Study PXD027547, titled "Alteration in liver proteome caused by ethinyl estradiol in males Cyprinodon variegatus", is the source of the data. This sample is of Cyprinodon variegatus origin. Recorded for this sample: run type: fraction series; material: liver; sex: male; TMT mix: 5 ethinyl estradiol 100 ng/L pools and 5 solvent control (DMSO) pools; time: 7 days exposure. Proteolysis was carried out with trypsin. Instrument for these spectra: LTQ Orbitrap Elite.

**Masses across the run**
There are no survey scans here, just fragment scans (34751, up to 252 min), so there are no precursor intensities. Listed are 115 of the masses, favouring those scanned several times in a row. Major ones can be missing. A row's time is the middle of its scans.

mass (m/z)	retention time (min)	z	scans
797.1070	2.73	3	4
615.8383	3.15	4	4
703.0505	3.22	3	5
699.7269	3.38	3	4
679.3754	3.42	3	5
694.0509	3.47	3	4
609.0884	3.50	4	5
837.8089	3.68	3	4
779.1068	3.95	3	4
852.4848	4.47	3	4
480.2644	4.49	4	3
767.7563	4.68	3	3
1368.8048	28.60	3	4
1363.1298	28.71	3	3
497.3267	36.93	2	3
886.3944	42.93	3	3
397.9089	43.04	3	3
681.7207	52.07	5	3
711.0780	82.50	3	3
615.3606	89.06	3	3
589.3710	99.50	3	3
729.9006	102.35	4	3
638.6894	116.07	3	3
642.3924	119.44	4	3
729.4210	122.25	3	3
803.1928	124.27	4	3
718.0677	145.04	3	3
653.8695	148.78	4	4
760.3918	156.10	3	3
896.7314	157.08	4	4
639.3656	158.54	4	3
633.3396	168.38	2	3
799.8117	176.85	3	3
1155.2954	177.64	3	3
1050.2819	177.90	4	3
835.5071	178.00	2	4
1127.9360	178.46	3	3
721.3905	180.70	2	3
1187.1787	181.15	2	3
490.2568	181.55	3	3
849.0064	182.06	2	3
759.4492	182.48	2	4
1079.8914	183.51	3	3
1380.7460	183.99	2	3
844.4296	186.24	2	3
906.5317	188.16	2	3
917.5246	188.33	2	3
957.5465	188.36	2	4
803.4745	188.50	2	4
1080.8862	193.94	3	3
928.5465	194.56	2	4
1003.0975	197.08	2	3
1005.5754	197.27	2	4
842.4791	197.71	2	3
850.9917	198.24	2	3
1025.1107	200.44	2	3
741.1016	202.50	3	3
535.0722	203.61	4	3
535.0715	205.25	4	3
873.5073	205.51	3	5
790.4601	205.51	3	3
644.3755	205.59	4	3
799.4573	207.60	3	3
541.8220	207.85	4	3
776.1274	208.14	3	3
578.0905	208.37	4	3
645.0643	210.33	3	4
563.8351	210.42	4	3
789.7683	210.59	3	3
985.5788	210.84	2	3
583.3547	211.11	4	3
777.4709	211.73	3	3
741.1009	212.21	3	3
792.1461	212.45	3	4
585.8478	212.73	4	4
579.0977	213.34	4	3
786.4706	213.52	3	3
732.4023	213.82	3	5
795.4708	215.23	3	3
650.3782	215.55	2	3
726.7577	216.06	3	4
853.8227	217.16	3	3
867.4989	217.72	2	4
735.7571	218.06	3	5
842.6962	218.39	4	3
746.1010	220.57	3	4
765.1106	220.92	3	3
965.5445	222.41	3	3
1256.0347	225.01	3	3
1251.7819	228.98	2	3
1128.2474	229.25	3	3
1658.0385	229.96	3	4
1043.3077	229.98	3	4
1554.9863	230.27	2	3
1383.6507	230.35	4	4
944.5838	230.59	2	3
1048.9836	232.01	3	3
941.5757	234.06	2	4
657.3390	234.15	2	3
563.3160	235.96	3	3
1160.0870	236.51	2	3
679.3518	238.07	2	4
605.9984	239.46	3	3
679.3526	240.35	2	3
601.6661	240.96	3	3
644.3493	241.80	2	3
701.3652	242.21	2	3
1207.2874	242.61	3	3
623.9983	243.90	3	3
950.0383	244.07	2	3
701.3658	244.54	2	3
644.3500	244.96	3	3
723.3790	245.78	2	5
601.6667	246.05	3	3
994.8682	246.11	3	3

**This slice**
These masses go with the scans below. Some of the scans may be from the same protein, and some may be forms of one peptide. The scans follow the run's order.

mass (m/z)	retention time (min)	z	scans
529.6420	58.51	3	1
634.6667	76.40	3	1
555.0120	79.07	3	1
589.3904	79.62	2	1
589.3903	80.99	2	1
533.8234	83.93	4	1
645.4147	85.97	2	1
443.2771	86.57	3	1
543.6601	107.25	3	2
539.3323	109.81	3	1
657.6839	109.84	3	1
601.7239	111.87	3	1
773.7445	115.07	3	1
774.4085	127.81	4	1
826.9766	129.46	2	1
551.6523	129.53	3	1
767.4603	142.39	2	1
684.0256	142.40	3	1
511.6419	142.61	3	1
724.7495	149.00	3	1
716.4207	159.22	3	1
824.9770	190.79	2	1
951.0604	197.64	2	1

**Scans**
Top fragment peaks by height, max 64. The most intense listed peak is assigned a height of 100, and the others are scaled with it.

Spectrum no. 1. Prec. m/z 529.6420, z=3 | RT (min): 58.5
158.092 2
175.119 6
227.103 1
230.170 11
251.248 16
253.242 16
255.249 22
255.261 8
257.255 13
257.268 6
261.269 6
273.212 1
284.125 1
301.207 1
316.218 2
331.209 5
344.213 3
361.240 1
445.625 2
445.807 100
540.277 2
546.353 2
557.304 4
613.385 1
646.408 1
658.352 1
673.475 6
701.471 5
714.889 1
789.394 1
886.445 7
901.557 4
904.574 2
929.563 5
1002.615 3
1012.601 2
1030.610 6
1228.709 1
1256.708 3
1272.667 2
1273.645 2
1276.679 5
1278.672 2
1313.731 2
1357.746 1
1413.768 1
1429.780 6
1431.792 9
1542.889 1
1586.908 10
Ion assignments: 175.119 y1+; 331.209 y3+; 557.304 y5+; 658.352 y6+; 789.394 y7+; 886.445 y8+; 344.213 b1+; 701.471 b2+; 929.563 b4+; 1030.610 b5+; 1256.708 b7+; 1313.731 b8+; 158.092 y1-NH3+; 540.277 y5-NH3+; 1012.601 b5-H2O+; 316.218 a1+; 673.475 a2+; 1002.615 a5+; 1228.709 a7+; 1586.908 p+; 230.170 intact tag
Best candidate: (+229.16)-NK(+229.16)PMTPEGVR [0.99]
Protein: Peroxisomal multifunctional enzyme type 2 (A0A3Q2GPE7)

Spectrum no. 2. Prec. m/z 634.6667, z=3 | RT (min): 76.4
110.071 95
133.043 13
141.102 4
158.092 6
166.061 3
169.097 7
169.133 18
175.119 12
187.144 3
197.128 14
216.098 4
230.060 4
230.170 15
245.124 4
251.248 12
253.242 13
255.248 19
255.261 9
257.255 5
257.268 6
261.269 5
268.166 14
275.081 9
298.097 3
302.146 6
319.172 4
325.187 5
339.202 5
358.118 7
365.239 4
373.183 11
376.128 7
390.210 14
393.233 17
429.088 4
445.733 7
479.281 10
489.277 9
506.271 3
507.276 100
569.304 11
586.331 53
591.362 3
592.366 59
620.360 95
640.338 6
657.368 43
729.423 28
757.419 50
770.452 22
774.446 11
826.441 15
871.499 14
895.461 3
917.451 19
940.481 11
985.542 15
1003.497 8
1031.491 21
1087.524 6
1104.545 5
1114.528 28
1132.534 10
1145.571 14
Ion assignments: 175.119 y1+; 319.172 y3+; 390.210 y4+; 489.277 y5+; 586.331 y6+; 657.368 y7+; 770.452 y8+; 871.499 y9+; 985.542 y10+; 1145.571 y11+; 393.233 b1+; 507.276 b2+; 620.360 b3+; 757.419 b4+; 917.451 b5+; 1031.491 b6+; 1132.534 b7+; 158.092 y1-NH3+; 245.124 y2-NH3+; 302.146 y3-NH3+; 373.183 y4-NH3+; 569.304 y6-NH3+; 640.338 y7-NH3+; 1114.528 b7-H2O+; 365.239 a1+; 479.281 a2+; 592.366 a3+; 729.423 a4+; 1003.497 a6+; 1104.545 a7+; 141.102 int. AP-CO; 169.097 int. AP; 169.133 int. PV-CO; 197.128 int. PV; 216.098 int. NT; 268.166 int. APV; 275.081 int. C(+57.02)N; 298.097 int. HC(+57.02); 325.187 int. PVAG; 339.202 int. APVA; 358.118 int. C(+57.02)NT-H2O; 376.128 int. C(+57.02)NT; 110.071 imm(H); 133.043 imm(C(cam)); 230.170 intact tag
Best candidate: (+229.16)-YNIHC(+57.02)NTIAPVAGSR [0.99]
Protein: Peroxisomal multifunctional enzyme type 2 (A0A3Q2GPE7)

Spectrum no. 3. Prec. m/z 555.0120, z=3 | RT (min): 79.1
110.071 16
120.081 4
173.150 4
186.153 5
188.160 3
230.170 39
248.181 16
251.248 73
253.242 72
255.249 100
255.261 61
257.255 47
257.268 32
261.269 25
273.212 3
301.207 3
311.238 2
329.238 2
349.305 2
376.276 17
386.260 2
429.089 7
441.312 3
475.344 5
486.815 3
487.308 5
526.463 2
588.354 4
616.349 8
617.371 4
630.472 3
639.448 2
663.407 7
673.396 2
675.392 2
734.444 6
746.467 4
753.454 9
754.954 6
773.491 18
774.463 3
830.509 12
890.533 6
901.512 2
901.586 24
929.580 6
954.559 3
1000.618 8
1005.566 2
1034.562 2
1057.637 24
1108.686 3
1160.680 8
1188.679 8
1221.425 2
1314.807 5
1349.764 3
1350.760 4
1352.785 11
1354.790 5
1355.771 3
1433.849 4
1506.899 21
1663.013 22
Ion assignments: 376.276 y1+; 475.344 y2+; 663.407 y4+; 734.444 y5+; 890.533 y7+; 1005.566 y8+; 301.207 b1+; 773.491 b3+; 830.509 b4+; 929.580 b5+; 1000.618 b6+; 1057.637 b7+; 1188.679 b8+; 673.396 y9-NH3++; 273.212 a1+; 630.472 a2+; 901.586 a5+; 1160.680 a8+; 1663.013 p+; 230.170 intact tag
Best candidate: (+229.16)-AK(+229.16)DGVAGMVK(+229.16) [0.99]
Protein: Alcohol dehydrogenase 1-like (A0A3Q2GMK4)

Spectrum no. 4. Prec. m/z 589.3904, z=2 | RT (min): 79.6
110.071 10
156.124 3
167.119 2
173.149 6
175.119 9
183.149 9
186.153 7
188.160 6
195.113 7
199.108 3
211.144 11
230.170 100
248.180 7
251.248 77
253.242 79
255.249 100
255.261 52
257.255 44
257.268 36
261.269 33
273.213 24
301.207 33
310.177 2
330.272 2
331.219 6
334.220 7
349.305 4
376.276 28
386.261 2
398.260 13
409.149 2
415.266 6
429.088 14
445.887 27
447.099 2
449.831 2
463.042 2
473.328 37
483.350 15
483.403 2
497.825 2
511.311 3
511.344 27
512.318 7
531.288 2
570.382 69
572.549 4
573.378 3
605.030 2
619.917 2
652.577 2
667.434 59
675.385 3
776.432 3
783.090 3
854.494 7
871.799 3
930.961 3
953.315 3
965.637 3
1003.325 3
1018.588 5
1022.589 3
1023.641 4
Ion assignments: 376.276 y1+; 473.328 y2+; 570.382 y3+; 667.434 y4+; 334.220 y4++; 301.207 b1+; 398.260 b2+; 511.344 b3+; 273.213 a1+; 483.350 a3+; 230.170 intact tag
Best candidate: (+229.16)-APLPPPK(+229.16) [0.75]
Protein: Peroxisomal multifunctional enzyme type 2 (A0A3Q2GPE7), if the peptide is right

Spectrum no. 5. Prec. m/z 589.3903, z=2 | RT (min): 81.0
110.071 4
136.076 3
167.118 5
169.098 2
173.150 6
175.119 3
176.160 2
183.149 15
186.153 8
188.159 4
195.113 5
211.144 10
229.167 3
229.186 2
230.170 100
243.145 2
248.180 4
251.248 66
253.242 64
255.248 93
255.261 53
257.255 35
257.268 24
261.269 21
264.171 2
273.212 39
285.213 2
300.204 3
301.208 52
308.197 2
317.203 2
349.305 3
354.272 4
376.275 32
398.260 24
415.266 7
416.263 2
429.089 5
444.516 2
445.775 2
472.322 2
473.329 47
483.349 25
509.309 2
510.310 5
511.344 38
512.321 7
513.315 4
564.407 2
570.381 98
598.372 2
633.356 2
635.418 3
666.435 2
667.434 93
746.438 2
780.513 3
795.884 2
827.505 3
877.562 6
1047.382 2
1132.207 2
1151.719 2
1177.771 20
Ion assignments: 376.275 y1+; 473.329 y2+; 570.381 y3+; 667.434 y4+; 780.513 y5+; 301.208 b1+; 398.260 b2+; 511.344 b3+; 273.212 a1+; 483.349 a3+; 1177.771 p+; 167.118 int. PP-CO; 183.149 int. PL-CO; 195.113 int. PP; 211.144 int. PL; 308.197 int. PLP; 230.170 intact tag
Best candidate: (+229.16)-APLPPPK(+229.16) [0.90]
Protein: Peroxisomal multifunctional enzyme type 2 (A0A3Q2GPE7)

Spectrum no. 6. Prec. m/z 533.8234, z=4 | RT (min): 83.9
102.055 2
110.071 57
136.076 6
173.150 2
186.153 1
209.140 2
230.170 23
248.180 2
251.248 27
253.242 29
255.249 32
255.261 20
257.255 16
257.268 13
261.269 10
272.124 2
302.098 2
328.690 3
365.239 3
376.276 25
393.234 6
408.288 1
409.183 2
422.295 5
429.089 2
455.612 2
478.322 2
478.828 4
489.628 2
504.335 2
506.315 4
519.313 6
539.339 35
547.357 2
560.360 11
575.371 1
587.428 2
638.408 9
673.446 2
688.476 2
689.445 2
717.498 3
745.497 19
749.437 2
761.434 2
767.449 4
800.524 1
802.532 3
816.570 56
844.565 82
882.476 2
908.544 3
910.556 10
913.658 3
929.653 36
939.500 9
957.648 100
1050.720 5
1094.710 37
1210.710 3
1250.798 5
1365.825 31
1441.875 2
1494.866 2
Ion assignments: 376.276 y1+; 539.339 y2+; 638.408 y3+; 767.449 y4+; 882.476 y5+; 939.500 y6+; 587.428 b1+; 688.476 b2+; 745.497 b3+; 844.565 b4+; 957.648 b5+; 1094.710 b6+; 1250.798 b8+; 1365.825 b9+; 1494.866 b10+; 749.437 y4-H2O+; 717.498 a3+; 816.570 a4+; 929.653 a5+; 272.124 int. VGD; 302.098 int. GDE; 409.183 int. HVGD; 102.055 imm(E); 110.071 imm(H); 136.076 imm(Y); 230.170 intact tag
Best candidate: (+229.16)-K(+229.16)TGVIHVGDEVYK(+229.16) [0.99]
Protein: Mitochondrial amidoxime-reducing component 1-like (A0A3Q2DTL8)
Apparently also in the isolation window: (+229.16)-AFAHALGEAGAK(+229.16), charge 3, m/z 534.31; its peaks: 504.335 y3+; 519.313 b3+; 575.371 y4+; 761.434 y6+

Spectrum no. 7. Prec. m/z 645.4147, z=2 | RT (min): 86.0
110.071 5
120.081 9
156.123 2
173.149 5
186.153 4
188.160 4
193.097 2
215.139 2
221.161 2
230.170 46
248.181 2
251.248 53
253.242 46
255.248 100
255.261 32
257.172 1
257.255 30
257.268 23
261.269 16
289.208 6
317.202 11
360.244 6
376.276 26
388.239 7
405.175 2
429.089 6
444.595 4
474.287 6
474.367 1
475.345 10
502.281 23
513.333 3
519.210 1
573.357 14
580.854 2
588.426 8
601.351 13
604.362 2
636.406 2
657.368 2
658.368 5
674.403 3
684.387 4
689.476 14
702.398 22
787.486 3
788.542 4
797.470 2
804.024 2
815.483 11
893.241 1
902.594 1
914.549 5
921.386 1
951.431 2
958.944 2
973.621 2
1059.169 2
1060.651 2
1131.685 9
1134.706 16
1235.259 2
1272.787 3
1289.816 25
Ion assignments: 376.276 y1+; 475.345 y2+; 588.426 y3+; 689.476 y4+; 788.542 y5+; 902.594 y6+; 973.621 y7+; 317.202 b1+; 388.239 b2+; 502.281 b3+; 601.351 b4+; 702.398 b5+; 815.483 b6+; 914.549 b7+; 684.387 b5-H2O+; 797.470 b6-H2O+; 289.208 a1+; 360.244 a2+; 474.287 a3+; 573.357 a4+; 674.403 a5+; 787.486 a6+; 636.406 p-H2O++; 1289.816 p+; 230.170 intact tag
Best candidate: (+229.16)-SANVTLVK(+229.16) [0.99]
Protein: Rho GTPase-activating protein 1-like (A0A3Q2CZL5)

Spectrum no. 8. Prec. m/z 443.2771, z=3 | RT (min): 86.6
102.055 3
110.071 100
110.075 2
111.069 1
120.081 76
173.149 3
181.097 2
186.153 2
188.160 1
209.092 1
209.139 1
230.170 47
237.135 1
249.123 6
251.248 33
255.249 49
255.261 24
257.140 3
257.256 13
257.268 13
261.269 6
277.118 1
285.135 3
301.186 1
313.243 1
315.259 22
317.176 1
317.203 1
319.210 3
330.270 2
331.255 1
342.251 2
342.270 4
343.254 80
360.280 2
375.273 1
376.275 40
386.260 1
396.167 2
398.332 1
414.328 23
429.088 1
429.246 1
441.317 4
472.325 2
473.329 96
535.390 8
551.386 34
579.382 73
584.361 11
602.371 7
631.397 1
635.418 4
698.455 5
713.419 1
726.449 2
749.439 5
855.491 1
Ion assignments: 376.275 y1+; 473.329 y2+; 602.371 y3+; 749.439 y4+; 343.254 b1+; 579.382 b3+; 726.449 b4+; 855.491 b5+; 584.361 y3-H2O+; 315.259 a1+; 414.328 a2+; 551.386 a3+; 698.455 a4+; 209.139 int. VH-CO; 237.135 int. VH; 249.123 int. FE-CO; 257.140 int. HF-CO; 277.118 int. FE; 285.135 int. HF; 102.055 imm(E); 110.071 imm(H); 120.081 imm(F); 230.170 intact tag
Best candidate: (+229.16)-LVHFEPK(+229.16) [0.95]
Protein: Mitochondrial amidoxime-reducing component 1-like (A0A3Q2DTL8)

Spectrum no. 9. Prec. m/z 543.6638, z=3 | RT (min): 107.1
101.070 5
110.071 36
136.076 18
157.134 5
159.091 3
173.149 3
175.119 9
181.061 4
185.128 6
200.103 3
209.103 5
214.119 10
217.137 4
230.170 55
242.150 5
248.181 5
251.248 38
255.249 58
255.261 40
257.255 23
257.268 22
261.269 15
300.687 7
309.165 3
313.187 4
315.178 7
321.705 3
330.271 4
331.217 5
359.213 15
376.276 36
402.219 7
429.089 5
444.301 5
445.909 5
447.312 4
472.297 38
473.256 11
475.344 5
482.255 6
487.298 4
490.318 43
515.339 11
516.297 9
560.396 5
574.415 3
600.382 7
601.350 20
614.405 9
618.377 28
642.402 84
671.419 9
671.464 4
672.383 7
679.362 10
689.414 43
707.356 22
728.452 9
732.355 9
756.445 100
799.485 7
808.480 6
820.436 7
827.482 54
Ion assignments: 376.276 y1+; 490.318 y2+; 618.377 y3+; 689.414 y4+; 359.213 b1+; 472.297 b2+; 642.402 b4+; 756.445 b5+; 827.482 b6+; 601.350 y3-NH3+; 672.383 y4-NH3+; 331.217 a1+; 444.301 a2+; 515.339 a3+; 614.405 a4+; 728.452 a5+; 799.485 a6+; 157.134 int. LA-CO; 185.128 int. LA; 200.103 int. AQ; 214.119 int. VN; 313.187 int. LAQ; 101.070 imm(Q); 230.170 intact tag
Best candidate: (+229.16)-ELAVNALAQNK(+229.16) [0.99]
Protein: Mitochondrial amidoxime-reducing component 1-like (A0A3Q2DTL8)

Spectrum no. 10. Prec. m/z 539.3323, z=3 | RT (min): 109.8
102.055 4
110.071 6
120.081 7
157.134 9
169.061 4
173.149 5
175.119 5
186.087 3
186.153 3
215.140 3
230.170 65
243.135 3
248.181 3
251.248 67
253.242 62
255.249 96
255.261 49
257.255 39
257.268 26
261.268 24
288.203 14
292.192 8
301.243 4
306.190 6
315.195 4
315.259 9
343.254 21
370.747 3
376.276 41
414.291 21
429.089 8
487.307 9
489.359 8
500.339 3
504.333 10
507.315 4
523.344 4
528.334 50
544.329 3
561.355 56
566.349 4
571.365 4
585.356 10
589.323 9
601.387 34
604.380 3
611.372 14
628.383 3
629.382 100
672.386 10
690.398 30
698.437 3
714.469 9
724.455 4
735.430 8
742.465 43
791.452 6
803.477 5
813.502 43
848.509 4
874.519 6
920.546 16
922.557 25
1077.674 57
Ion assignments: 376.276 y1+; 504.333 y2+; 561.355 y3+; 690.398 y4+; 803.477 y5+; 874.519 y6+; 343.254 b1+; 414.291 b2+; 528.334 b3+; 629.382 b4+; 742.465 b5+; 813.502 b6+; 487.307 y2-NH3+; 544.329 y3-NH3+; 672.386 y4-H2O+; 611.372 b4-H2O+; 724.455 b5-H2O+; 315.259 a1+; 500.339 a3+; 601.387 a4+; 714.469 a5+; 102.055 imm(E); 230.170 intact tag
Best candidate: (+229.16)-LANTLAIEGQK(+229.16) [0.99]
Protein: Peroxisomal multifunctional enzyme type 2 (A0A3Q2GPE7)

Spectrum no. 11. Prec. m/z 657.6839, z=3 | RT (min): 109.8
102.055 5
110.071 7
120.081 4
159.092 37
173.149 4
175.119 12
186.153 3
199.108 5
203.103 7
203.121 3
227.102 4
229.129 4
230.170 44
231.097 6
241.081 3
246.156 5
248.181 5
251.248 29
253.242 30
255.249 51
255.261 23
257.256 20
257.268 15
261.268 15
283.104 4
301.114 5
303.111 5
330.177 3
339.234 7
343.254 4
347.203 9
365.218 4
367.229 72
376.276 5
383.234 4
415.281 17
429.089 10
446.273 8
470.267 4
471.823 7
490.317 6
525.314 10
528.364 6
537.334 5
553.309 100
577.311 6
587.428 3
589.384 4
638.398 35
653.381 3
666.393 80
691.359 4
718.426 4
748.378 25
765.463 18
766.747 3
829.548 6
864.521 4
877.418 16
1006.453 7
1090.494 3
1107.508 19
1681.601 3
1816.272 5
Ion assignments: 175.119 y1+; 246.156 y2+; 347.203 y3+; 446.273 y4+; 577.311 y5+; 691.359 y6+; 748.378 y7+; 877.418 y8+; 1006.453 y9+; 1107.508 y10+; 367.229 b1+; 553.309 b2+; 666.393 b3+; 765.463 b4+; 383.234 b4++; 229.129 y2-NH3+; 330.177 y3-NH3+; 339.234 a1+; 525.314 a2+; 638.398 a3+; 203.103 int. TE-CO; 231.097 int. TE; 283.104 int. EGN-H2O; 301.114 int. EGN; 303.111 int. GNM; 102.055 imm(E); 110.071 imm(H); 159.092 imm(W); 230.170 intact tag
Best candidate: (+229.16)-HWLVVTEEGNMVTAR [0.99]
Protein: Mitochondrial amidoxime-reducing component 1-like (A0A3Q2DTL8)

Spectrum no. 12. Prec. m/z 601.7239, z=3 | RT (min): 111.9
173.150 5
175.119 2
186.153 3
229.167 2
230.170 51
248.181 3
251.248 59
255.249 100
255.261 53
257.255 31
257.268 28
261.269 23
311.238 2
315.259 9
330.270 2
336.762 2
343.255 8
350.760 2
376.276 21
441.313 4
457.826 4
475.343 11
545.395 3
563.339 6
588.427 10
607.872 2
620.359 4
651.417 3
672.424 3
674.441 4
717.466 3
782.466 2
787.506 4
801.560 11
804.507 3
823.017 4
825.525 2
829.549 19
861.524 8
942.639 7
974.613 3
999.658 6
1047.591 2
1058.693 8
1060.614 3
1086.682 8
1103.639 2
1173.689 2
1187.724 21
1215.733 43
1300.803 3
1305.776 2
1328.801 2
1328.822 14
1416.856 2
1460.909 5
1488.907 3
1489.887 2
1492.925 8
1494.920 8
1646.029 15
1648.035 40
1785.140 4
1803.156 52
Ion assignments: 376.276 y1+; 475.343 y2+; 588.427 y3+; 717.466 y4+; 804.507 y5+; 861.524 y6+; 974.613 y7+; 1460.909 y9+; 343.255 b1+; 350.760 b2++; 829.549 b3+; 942.639 b4+; 999.658 b5+; 1086.682 b6+; 1215.733 b7+; 1328.822 b8+; 315.259 a1+; 801.560 a3+; 1058.693 a6+; 1803.156 p+; 230.170 intact tag
Best candidate: (+229.16)-IK(+229.16)ELGSELVK(+229.16) [0.99]
Protein: Peroxisomal multifunctional enzyme type 2 (A0A3Q2GPE7)

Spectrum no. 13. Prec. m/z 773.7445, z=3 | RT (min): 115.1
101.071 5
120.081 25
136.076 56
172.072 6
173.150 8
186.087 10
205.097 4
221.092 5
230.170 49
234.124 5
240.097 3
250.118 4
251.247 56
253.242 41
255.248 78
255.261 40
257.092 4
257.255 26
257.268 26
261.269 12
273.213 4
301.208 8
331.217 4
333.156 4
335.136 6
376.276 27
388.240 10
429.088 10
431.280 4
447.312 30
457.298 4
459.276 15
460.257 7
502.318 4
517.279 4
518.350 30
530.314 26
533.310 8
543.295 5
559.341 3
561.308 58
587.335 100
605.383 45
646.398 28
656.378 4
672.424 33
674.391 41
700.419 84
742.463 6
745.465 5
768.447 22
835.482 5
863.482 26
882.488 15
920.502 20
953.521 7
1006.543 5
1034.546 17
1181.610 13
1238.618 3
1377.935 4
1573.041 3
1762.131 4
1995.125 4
Ion assignments: 376.276 y1+; 447.312 y2+; 518.350 y3+; 605.383 y4+; 768.447 y5+; 882.488 y6+; 953.521 y7+; 301.208 b1+; 388.240 b2+; 459.276 b3+; 530.314 b4+; 587.335 b5+; 700.419 b6+; 863.482 b7+; 920.502 b8+; 1034.546 b9+; 1181.610 b10+; 273.213 a1+; 431.280 a3+; 502.318 a4+; 559.341 a5+; 672.424 a6+; 835.482 a7+; 172.072 int. GN; 186.087 int. GQ; 205.097 int. FG; 221.092 int. YG; 333.156 int. FGQ; 335.136 int. YGN; 101.071 imm(Q); 120.081 imm(F); 136.076 imm(Y); 230.170 intact tag
Best candidate: (+229.16)-ASAAGIYGNFGQANYSAAK(+229.16) [0.99]
Protein: Peroxisomal multifunctional enzyme type 2 (A0A3Q2GPE7)

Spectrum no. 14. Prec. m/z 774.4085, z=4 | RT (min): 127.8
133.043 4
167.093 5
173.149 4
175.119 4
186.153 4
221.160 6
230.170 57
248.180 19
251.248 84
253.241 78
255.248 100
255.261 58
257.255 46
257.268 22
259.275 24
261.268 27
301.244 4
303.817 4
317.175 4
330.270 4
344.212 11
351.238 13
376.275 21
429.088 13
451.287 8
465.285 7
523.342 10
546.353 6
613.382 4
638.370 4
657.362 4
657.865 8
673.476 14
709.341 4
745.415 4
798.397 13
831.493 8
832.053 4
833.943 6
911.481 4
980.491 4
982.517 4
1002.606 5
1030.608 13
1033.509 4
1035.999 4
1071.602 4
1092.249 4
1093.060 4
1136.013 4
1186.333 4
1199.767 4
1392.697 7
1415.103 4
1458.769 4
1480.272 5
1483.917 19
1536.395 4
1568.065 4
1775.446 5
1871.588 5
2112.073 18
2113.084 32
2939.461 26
Ion assignments: 376.275 y1+; 523.342 y2+; 638.370 y3+; 798.397 y4+; 911.481 y5+; 982.517 y6+; 344.212 b1+; 351.238 b2++; 465.285 b4++; 1030.608 b5+; 657.362 b8++; 2113.084 b14+; 833.943 b11-NH3++; 673.476 a2+; 133.043 imm(C(cam)); 230.170 intact tag
Best candidate: (+229.16)-NK(+229.16)PMTPEGVRDQWDAIC(+57.02)DFK(+229.16) [0.99]
Protein: Peroxisomal multifunctional enzyme type 2 (A0A3Q2GPE7)

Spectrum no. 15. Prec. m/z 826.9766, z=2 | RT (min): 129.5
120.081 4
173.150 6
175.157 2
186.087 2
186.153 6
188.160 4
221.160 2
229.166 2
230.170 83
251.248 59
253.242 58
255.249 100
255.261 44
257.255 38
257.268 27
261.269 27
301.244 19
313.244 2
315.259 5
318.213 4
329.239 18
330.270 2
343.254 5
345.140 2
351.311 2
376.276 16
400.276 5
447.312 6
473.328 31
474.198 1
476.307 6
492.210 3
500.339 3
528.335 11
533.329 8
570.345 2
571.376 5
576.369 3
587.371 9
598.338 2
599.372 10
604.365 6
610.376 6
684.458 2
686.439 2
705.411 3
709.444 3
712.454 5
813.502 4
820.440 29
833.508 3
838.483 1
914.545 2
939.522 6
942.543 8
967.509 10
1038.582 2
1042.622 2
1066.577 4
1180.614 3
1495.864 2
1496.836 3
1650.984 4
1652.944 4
Ion assignments: 376.276 y1+; 473.328 y2+; 587.371 y3+; 686.439 y4+; 833.508 y5+; 329.239 b1+; 476.307 b2+; 533.329 b3+; 604.365 b4+; 705.411 b5+; 820.440 b6+; 967.509 b7+; 1066.577 b8+; 1180.614 b9+; 570.345 y3-NH3+; 301.244 a1+; 576.369 a4+; 1038.582 a8+; 1652.944 p+; 345.140 int. GATD; 120.081 imm(F); 230.170 intact tag
Best candidate: (+229.16)-VFGATDFVNPK(+229.16) [0.99]
Protein: Alcohol dehydrogenase 1-like (A0A3Q2GMK4)
Apparently also in the isolation window: (+229.16)-LGQALTEVYAK(+229.16), charge 2, m/z 826.00; its peaks: 400.276 b2+; 447.312 y2+; 528.335 b3+; 599.372 b4+; 610.376 y3+; 709.444 y4+; 712.454 b5+; 813.502 b6+; 838.483 y5+; 942.543 b7+

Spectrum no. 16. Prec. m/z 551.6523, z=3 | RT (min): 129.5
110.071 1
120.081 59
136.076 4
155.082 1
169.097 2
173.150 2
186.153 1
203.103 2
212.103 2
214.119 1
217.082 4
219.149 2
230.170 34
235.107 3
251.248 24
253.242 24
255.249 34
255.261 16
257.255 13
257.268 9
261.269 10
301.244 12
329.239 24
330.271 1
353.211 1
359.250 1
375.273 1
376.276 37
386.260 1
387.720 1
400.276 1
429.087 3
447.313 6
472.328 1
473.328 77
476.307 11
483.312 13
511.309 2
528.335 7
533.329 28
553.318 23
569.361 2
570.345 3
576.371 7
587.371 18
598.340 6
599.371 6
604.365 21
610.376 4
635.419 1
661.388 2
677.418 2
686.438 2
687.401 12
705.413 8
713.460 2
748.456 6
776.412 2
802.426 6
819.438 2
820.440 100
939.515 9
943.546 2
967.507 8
The same neutral mass as scan 15, at another charge and at about the same time. Recurring here: scan 15's b4+, b5+, b6+, b7+, y1+, y2+, y3+ and y4+.
Ion assignments: 376.276 y1+; 473.328 y2+; 587.371 y3+; 686.438 y4+; 329.239 b1+; 476.307 b2+; 533.329 b3+; 604.365 b4+; 705.413 b5+; 820.440 b6+; 967.507 b7+; 359.250 y1-NH3+; 569.361 y3-H2O+; 570.345 y3-NH3+; 687.401 b5-H2O+; 802.426 b6-H2O+; 301.244 a1+; 576.371 a4+; 677.418 a5+; 939.515 a7+; 212.103 int. NP; 214.119 int. VN; 217.082 int. TD; 120.081 imm(F); 230.170 intact tag
Best candidate: (+229.16)-VFGATDFVNPK(+229.16) [0.99]
Protein: Alcohol dehydrogenase 1-like (A0A3Q2GMK4)

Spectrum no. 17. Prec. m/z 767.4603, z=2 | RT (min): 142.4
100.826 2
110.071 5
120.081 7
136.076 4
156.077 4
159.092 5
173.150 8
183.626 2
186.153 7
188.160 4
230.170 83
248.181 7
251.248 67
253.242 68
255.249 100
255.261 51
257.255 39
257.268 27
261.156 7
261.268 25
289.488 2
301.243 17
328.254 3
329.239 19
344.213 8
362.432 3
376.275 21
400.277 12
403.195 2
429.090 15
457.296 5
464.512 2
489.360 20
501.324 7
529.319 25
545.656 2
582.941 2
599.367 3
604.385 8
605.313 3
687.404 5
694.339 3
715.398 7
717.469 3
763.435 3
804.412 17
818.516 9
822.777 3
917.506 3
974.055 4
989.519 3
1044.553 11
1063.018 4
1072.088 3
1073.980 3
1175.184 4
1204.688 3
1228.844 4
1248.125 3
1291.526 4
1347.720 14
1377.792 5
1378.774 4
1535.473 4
Ion assignments: 376.275 y1+; 489.360 y2+; 604.385 y3+; 717.469 y4+; 818.516 y5+; 1204.688 y8+; 329.239 b1+; 400.277 b2+; 529.319 b3+; 715.398 b4+; 1044.553 b7+; 301.243 a1+; 501.324 a3+; 687.404 a4+; 159.092 imm(W); 230.170 intact tag
Best candidate: (+229.16)-VAEWTIDLK(+229.16) isolated at M+1 [0.99]
Protein: Peroxisomal multifunctional enzyme type 2 (A0A3Q2GPE7)

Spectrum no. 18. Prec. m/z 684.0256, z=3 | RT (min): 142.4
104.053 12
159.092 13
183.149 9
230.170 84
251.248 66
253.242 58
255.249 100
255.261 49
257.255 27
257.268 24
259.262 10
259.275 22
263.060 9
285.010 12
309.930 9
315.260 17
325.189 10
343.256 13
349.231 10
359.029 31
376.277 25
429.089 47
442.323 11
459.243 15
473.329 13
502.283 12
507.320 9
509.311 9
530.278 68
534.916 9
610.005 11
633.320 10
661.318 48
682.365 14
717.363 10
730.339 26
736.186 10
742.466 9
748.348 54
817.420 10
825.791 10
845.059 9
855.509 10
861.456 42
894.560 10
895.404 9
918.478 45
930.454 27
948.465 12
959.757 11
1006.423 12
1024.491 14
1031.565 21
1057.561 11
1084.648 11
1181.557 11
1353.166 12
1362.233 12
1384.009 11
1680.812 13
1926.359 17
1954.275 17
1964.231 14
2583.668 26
Ion assignments: 861.456 y7+; 918.478 y8+; 1031.565 y9+; 459.243 b2+; 530.278 b3+; 661.318 b4+; 748.348 b5+; 948.465 b7+; 730.339 b5-H2O+; 930.454 b7-H2O+; 502.283 a3+; 633.320 a4+; 325.189 int. PIN; 104.053 imm(M); 230.170 intact tag
Best candidate: (+229.16)-DNAMSLSAIGPINNFTR [0.99]
Protein: Rho GTPase-activating protein 1-like (A0A3Q2CZL5)

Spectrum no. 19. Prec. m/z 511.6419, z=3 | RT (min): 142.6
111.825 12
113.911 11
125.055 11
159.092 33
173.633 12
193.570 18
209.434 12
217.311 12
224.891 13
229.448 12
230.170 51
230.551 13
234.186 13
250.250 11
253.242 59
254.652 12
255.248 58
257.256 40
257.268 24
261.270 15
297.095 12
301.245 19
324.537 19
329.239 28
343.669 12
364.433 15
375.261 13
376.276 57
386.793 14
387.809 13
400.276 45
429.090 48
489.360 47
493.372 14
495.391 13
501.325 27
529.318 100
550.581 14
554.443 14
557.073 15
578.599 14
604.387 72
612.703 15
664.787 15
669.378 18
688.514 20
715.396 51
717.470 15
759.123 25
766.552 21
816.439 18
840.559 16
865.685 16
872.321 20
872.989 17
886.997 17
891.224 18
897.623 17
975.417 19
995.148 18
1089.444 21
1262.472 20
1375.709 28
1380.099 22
Ion assignments: 376.276 y1+; 489.360 y2+; 604.387 y3+; 717.470 y4+; 329.239 b1+; 400.276 b2+; 529.318 b3+; 715.396 b4+; 816.439 b5+; 301.245 a1+; 501.325 a3+; 159.092 imm(W); 230.170 intact tag
Best candidate: (+229.16)-VAEWTIDLK(+229.16) [0.99]
Protein: Peroxisomal multifunctional enzyme type 2 (A0A3Q2GPE7)

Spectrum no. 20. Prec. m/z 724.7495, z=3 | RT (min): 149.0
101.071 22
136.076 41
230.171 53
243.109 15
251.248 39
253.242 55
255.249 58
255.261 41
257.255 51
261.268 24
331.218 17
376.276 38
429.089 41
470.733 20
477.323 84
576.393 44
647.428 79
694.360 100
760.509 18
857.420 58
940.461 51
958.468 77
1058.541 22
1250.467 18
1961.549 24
Ion assignments: 376.276 y1+; 477.323 y2+; 576.393 y3+; 647.428 y4+; 760.509 y5+; 331.218 b1+; 694.360 b4+; 857.420 b5+; 958.468 b6+; 940.461 b6-H2O+; 243.109 int. NQ; 101.071 imm(Q); 136.076 imm(Y); 230.171 intact tag
Best candidate: (+229.16)-TFSEYTVINQIAVTK(+229.16) [0.99]
Protein: Alcohol dehydrogenase 1-like (A0A3Q2GMK4)

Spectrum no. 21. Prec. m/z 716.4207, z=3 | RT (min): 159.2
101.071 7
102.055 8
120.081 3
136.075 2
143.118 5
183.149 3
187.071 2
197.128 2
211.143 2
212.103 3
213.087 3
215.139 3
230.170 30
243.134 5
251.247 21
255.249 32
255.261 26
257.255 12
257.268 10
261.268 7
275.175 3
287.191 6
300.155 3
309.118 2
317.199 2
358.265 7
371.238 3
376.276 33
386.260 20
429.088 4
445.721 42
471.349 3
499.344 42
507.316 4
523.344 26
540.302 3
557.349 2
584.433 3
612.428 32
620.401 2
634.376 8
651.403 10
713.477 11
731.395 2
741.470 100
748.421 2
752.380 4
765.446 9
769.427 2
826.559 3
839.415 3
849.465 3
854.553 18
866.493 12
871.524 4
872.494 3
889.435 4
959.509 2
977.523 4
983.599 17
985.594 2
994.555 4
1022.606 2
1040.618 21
Ion assignments: 376.276 y1+; 523.344 y2+; 651.403 y3+; 287.191 b1+; 386.260 b2+; 499.344 b3+; 612.428 b4+; 741.470 b5+; 854.553 b6+; 983.599 b7+; 634.376 y3-NH3+; 872.494 y13-H2O++; 358.265 a2+; 471.349 a3+; 584.433 a4+; 713.477 a5+; 826.559 a6+; 183.149 int. LP-CO; 211.143 int. LP; 215.139 int. LE-CO; 243.134 int. LE; 101.071 imm(Q); 102.055 imm(E); 120.081 imm(F); 230.170 intact tag
Best candidate: (+229.16)-GVLLEIEDLPSTQFK(+229.16) [0.99]
Protein: IQ motif containing GTPase activating protein 3 (A0A3Q2EHH7)

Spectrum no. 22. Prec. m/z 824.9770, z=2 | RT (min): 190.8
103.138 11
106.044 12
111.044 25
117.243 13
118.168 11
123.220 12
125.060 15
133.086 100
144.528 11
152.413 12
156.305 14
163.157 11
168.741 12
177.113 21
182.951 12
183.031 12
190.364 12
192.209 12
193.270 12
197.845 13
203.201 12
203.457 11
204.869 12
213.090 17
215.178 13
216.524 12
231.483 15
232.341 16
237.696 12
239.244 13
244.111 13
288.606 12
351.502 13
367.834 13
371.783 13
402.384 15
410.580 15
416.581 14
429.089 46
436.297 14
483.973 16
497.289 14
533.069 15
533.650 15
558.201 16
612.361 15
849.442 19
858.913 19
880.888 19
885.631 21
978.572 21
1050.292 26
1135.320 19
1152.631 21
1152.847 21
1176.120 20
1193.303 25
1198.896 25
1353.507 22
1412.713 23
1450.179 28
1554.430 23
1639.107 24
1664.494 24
Ion assignments: nothing assigned
Best candidate: unknown

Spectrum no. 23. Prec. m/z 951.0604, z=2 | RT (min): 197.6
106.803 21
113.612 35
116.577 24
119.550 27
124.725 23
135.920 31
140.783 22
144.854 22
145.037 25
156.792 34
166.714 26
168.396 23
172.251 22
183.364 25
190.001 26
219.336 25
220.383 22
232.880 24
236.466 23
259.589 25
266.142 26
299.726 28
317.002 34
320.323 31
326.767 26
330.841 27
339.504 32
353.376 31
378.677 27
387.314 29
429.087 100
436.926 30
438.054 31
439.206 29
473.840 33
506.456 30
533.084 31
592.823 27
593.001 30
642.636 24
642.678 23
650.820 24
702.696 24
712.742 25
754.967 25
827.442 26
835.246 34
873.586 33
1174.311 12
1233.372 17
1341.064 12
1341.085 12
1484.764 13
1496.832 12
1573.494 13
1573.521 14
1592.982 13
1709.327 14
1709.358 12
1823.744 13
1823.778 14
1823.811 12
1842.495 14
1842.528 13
Ion assignments: nothing assigned
Best candidate: unknown

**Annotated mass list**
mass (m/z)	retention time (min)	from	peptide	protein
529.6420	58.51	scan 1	(+229.16)-NK(+229.16)PMTPEGVR	Peroxisomal multifunctional enzyme type 2 (A0A3Q2GPE7)
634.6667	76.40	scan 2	(+229.16)-YNIHC(+57.02)NTIAPVAGSR	Peroxisomal multifunctional enzyme type 2 (A0A3Q2GPE7)
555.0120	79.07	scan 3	(+229.16)-AK(+229.16)DGVAGMVK(+229.16)	Alcohol dehydrogenase 1-like (A0A3Q2GMK4)
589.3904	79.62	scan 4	(+229.16)-APLPPPK(+229.16) (uncertain)	Peroxisomal multifunctional enzyme type 2 (A0A3Q2GPE7), if the peptide is right
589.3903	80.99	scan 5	(+229.16)-APLPPPK(+229.16)	Peroxisomal multifunctional enzyme type 2 (A0A3Q2GPE7)
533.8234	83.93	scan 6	(+229.16)-K(+229.16)TGVIHVGDEVYK(+229.16)	Mitochondrial amidoxime-reducing component 1-like (A0A3Q2DTL8)
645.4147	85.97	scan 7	(+229.16)-SANVTLVK(+229.16)	Rho GTPase-activating protein 1-like (A0A3Q2CZL5)
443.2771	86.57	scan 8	(+229.16)-LVHFEPK(+229.16)	Mitochondrial amidoxime-reducing component 1-like (A0A3Q2DTL8)
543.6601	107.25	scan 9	(+229.16)-ELAVNALAQNK(+229.16)	Mitochondrial amidoxime-reducing component 1-like (A0A3Q2DTL8)
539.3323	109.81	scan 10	(+229.16)-LANTLAIEGQK(+229.16)	Peroxisomal multifunctional enzyme type 2 (A0A3Q2GPE7)
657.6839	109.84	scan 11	(+229.16)-HWLVVTEEGNMVTAR	Mitochondrial amidoxime-reducing component 1-like (A0A3Q2DTL8)
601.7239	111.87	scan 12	(+229.16)-IK(+229.16)ELGSELVK(+229.16)	Peroxisomal multifunctional enzyme type 2 (A0A3Q2GPE7)
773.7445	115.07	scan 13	(+229.16)-ASAAGIYGNFGQANYSAAK(+229.16)	Peroxisomal multifunctional enzyme type 2 (A0A3Q2GPE7)
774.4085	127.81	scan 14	(+229.16)-NK(+229.16)PMTPEGVRDQWDAIC(+57.02)DFK(+229.16)	Peroxisomal multifunctional enzyme type 2 (A0A3Q2GPE7)
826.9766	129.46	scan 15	(+229.16)-VFGATDFVNPK(+229.16)	Alcohol dehydrogenase 1-like (A0A3Q2GMK4)
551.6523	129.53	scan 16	(+229.16)-VFGATDFVNPK(+229.16)	Alcohol dehydrogenase 1-like (A0A3Q2GMK4)
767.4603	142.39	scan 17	(+229.16)-VAEWTIDLK(+229.16) isolated at M+1	Peroxisomal multifunctional enzyme type 2 (A0A3Q2GPE7)
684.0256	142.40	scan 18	(+229.16)-DNAMSLSAIGPINNFTR	Rho GTPase-activating protein 1-like (A0A3Q2CZL5)
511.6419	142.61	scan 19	(+229.16)-VAEWTIDLK(+229.16)	Peroxisomal multifunctional enzyme type 2 (A0A3Q2GPE7)
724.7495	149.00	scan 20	(+229.16)-TFSEYTVINQIAVTK(+229.16)	Alcohol dehydrogenase 1-like (A0A3Q2GMK4)
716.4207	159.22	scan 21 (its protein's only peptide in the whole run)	(+229.16)-GVLLEIEDLPSTQFK(+229.16)	IQ motif containing GTPase activating protein 3 (A0A3Q2EHH7) (rests on one peptide)
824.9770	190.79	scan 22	no label	-
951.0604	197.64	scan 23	no label	-

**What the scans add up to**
- Scans 1, 2, 5, 10, 12, 13, 14, 17 and 19: 8 peptides of Peroxisomal multifunctional enzyme type 2 (A0A3Q2GPE7). These scans cover residues 148-166, 172-197, 259-278, 481-487, 636-645 and 662-670 of its 737 residues. Scan 4 may belong here too.
- Scans 3, 15, 16 and 20: 3 peptides of Alcohol dehydrogenase 1-like (A0A3Q2GMK4). These scans cover residues 147-161, 236-246 and 325-334 of its 378 residues.
- Scans 6, 8, 9 and 11: 4 peptides of Mitochondrial amidoxime-reducing component 1-like (A0A3Q2DTL8). These scans cover residues 5-15, 85-99, 172-178 and 314-326 of its 329 residues.
- Scans 7 and 18: 2 peptides of Rho GTPase-activating protein 1-like (A0A3Q2CZL5). These scans cover residues 281-288 and 402-418 of its 429 residues.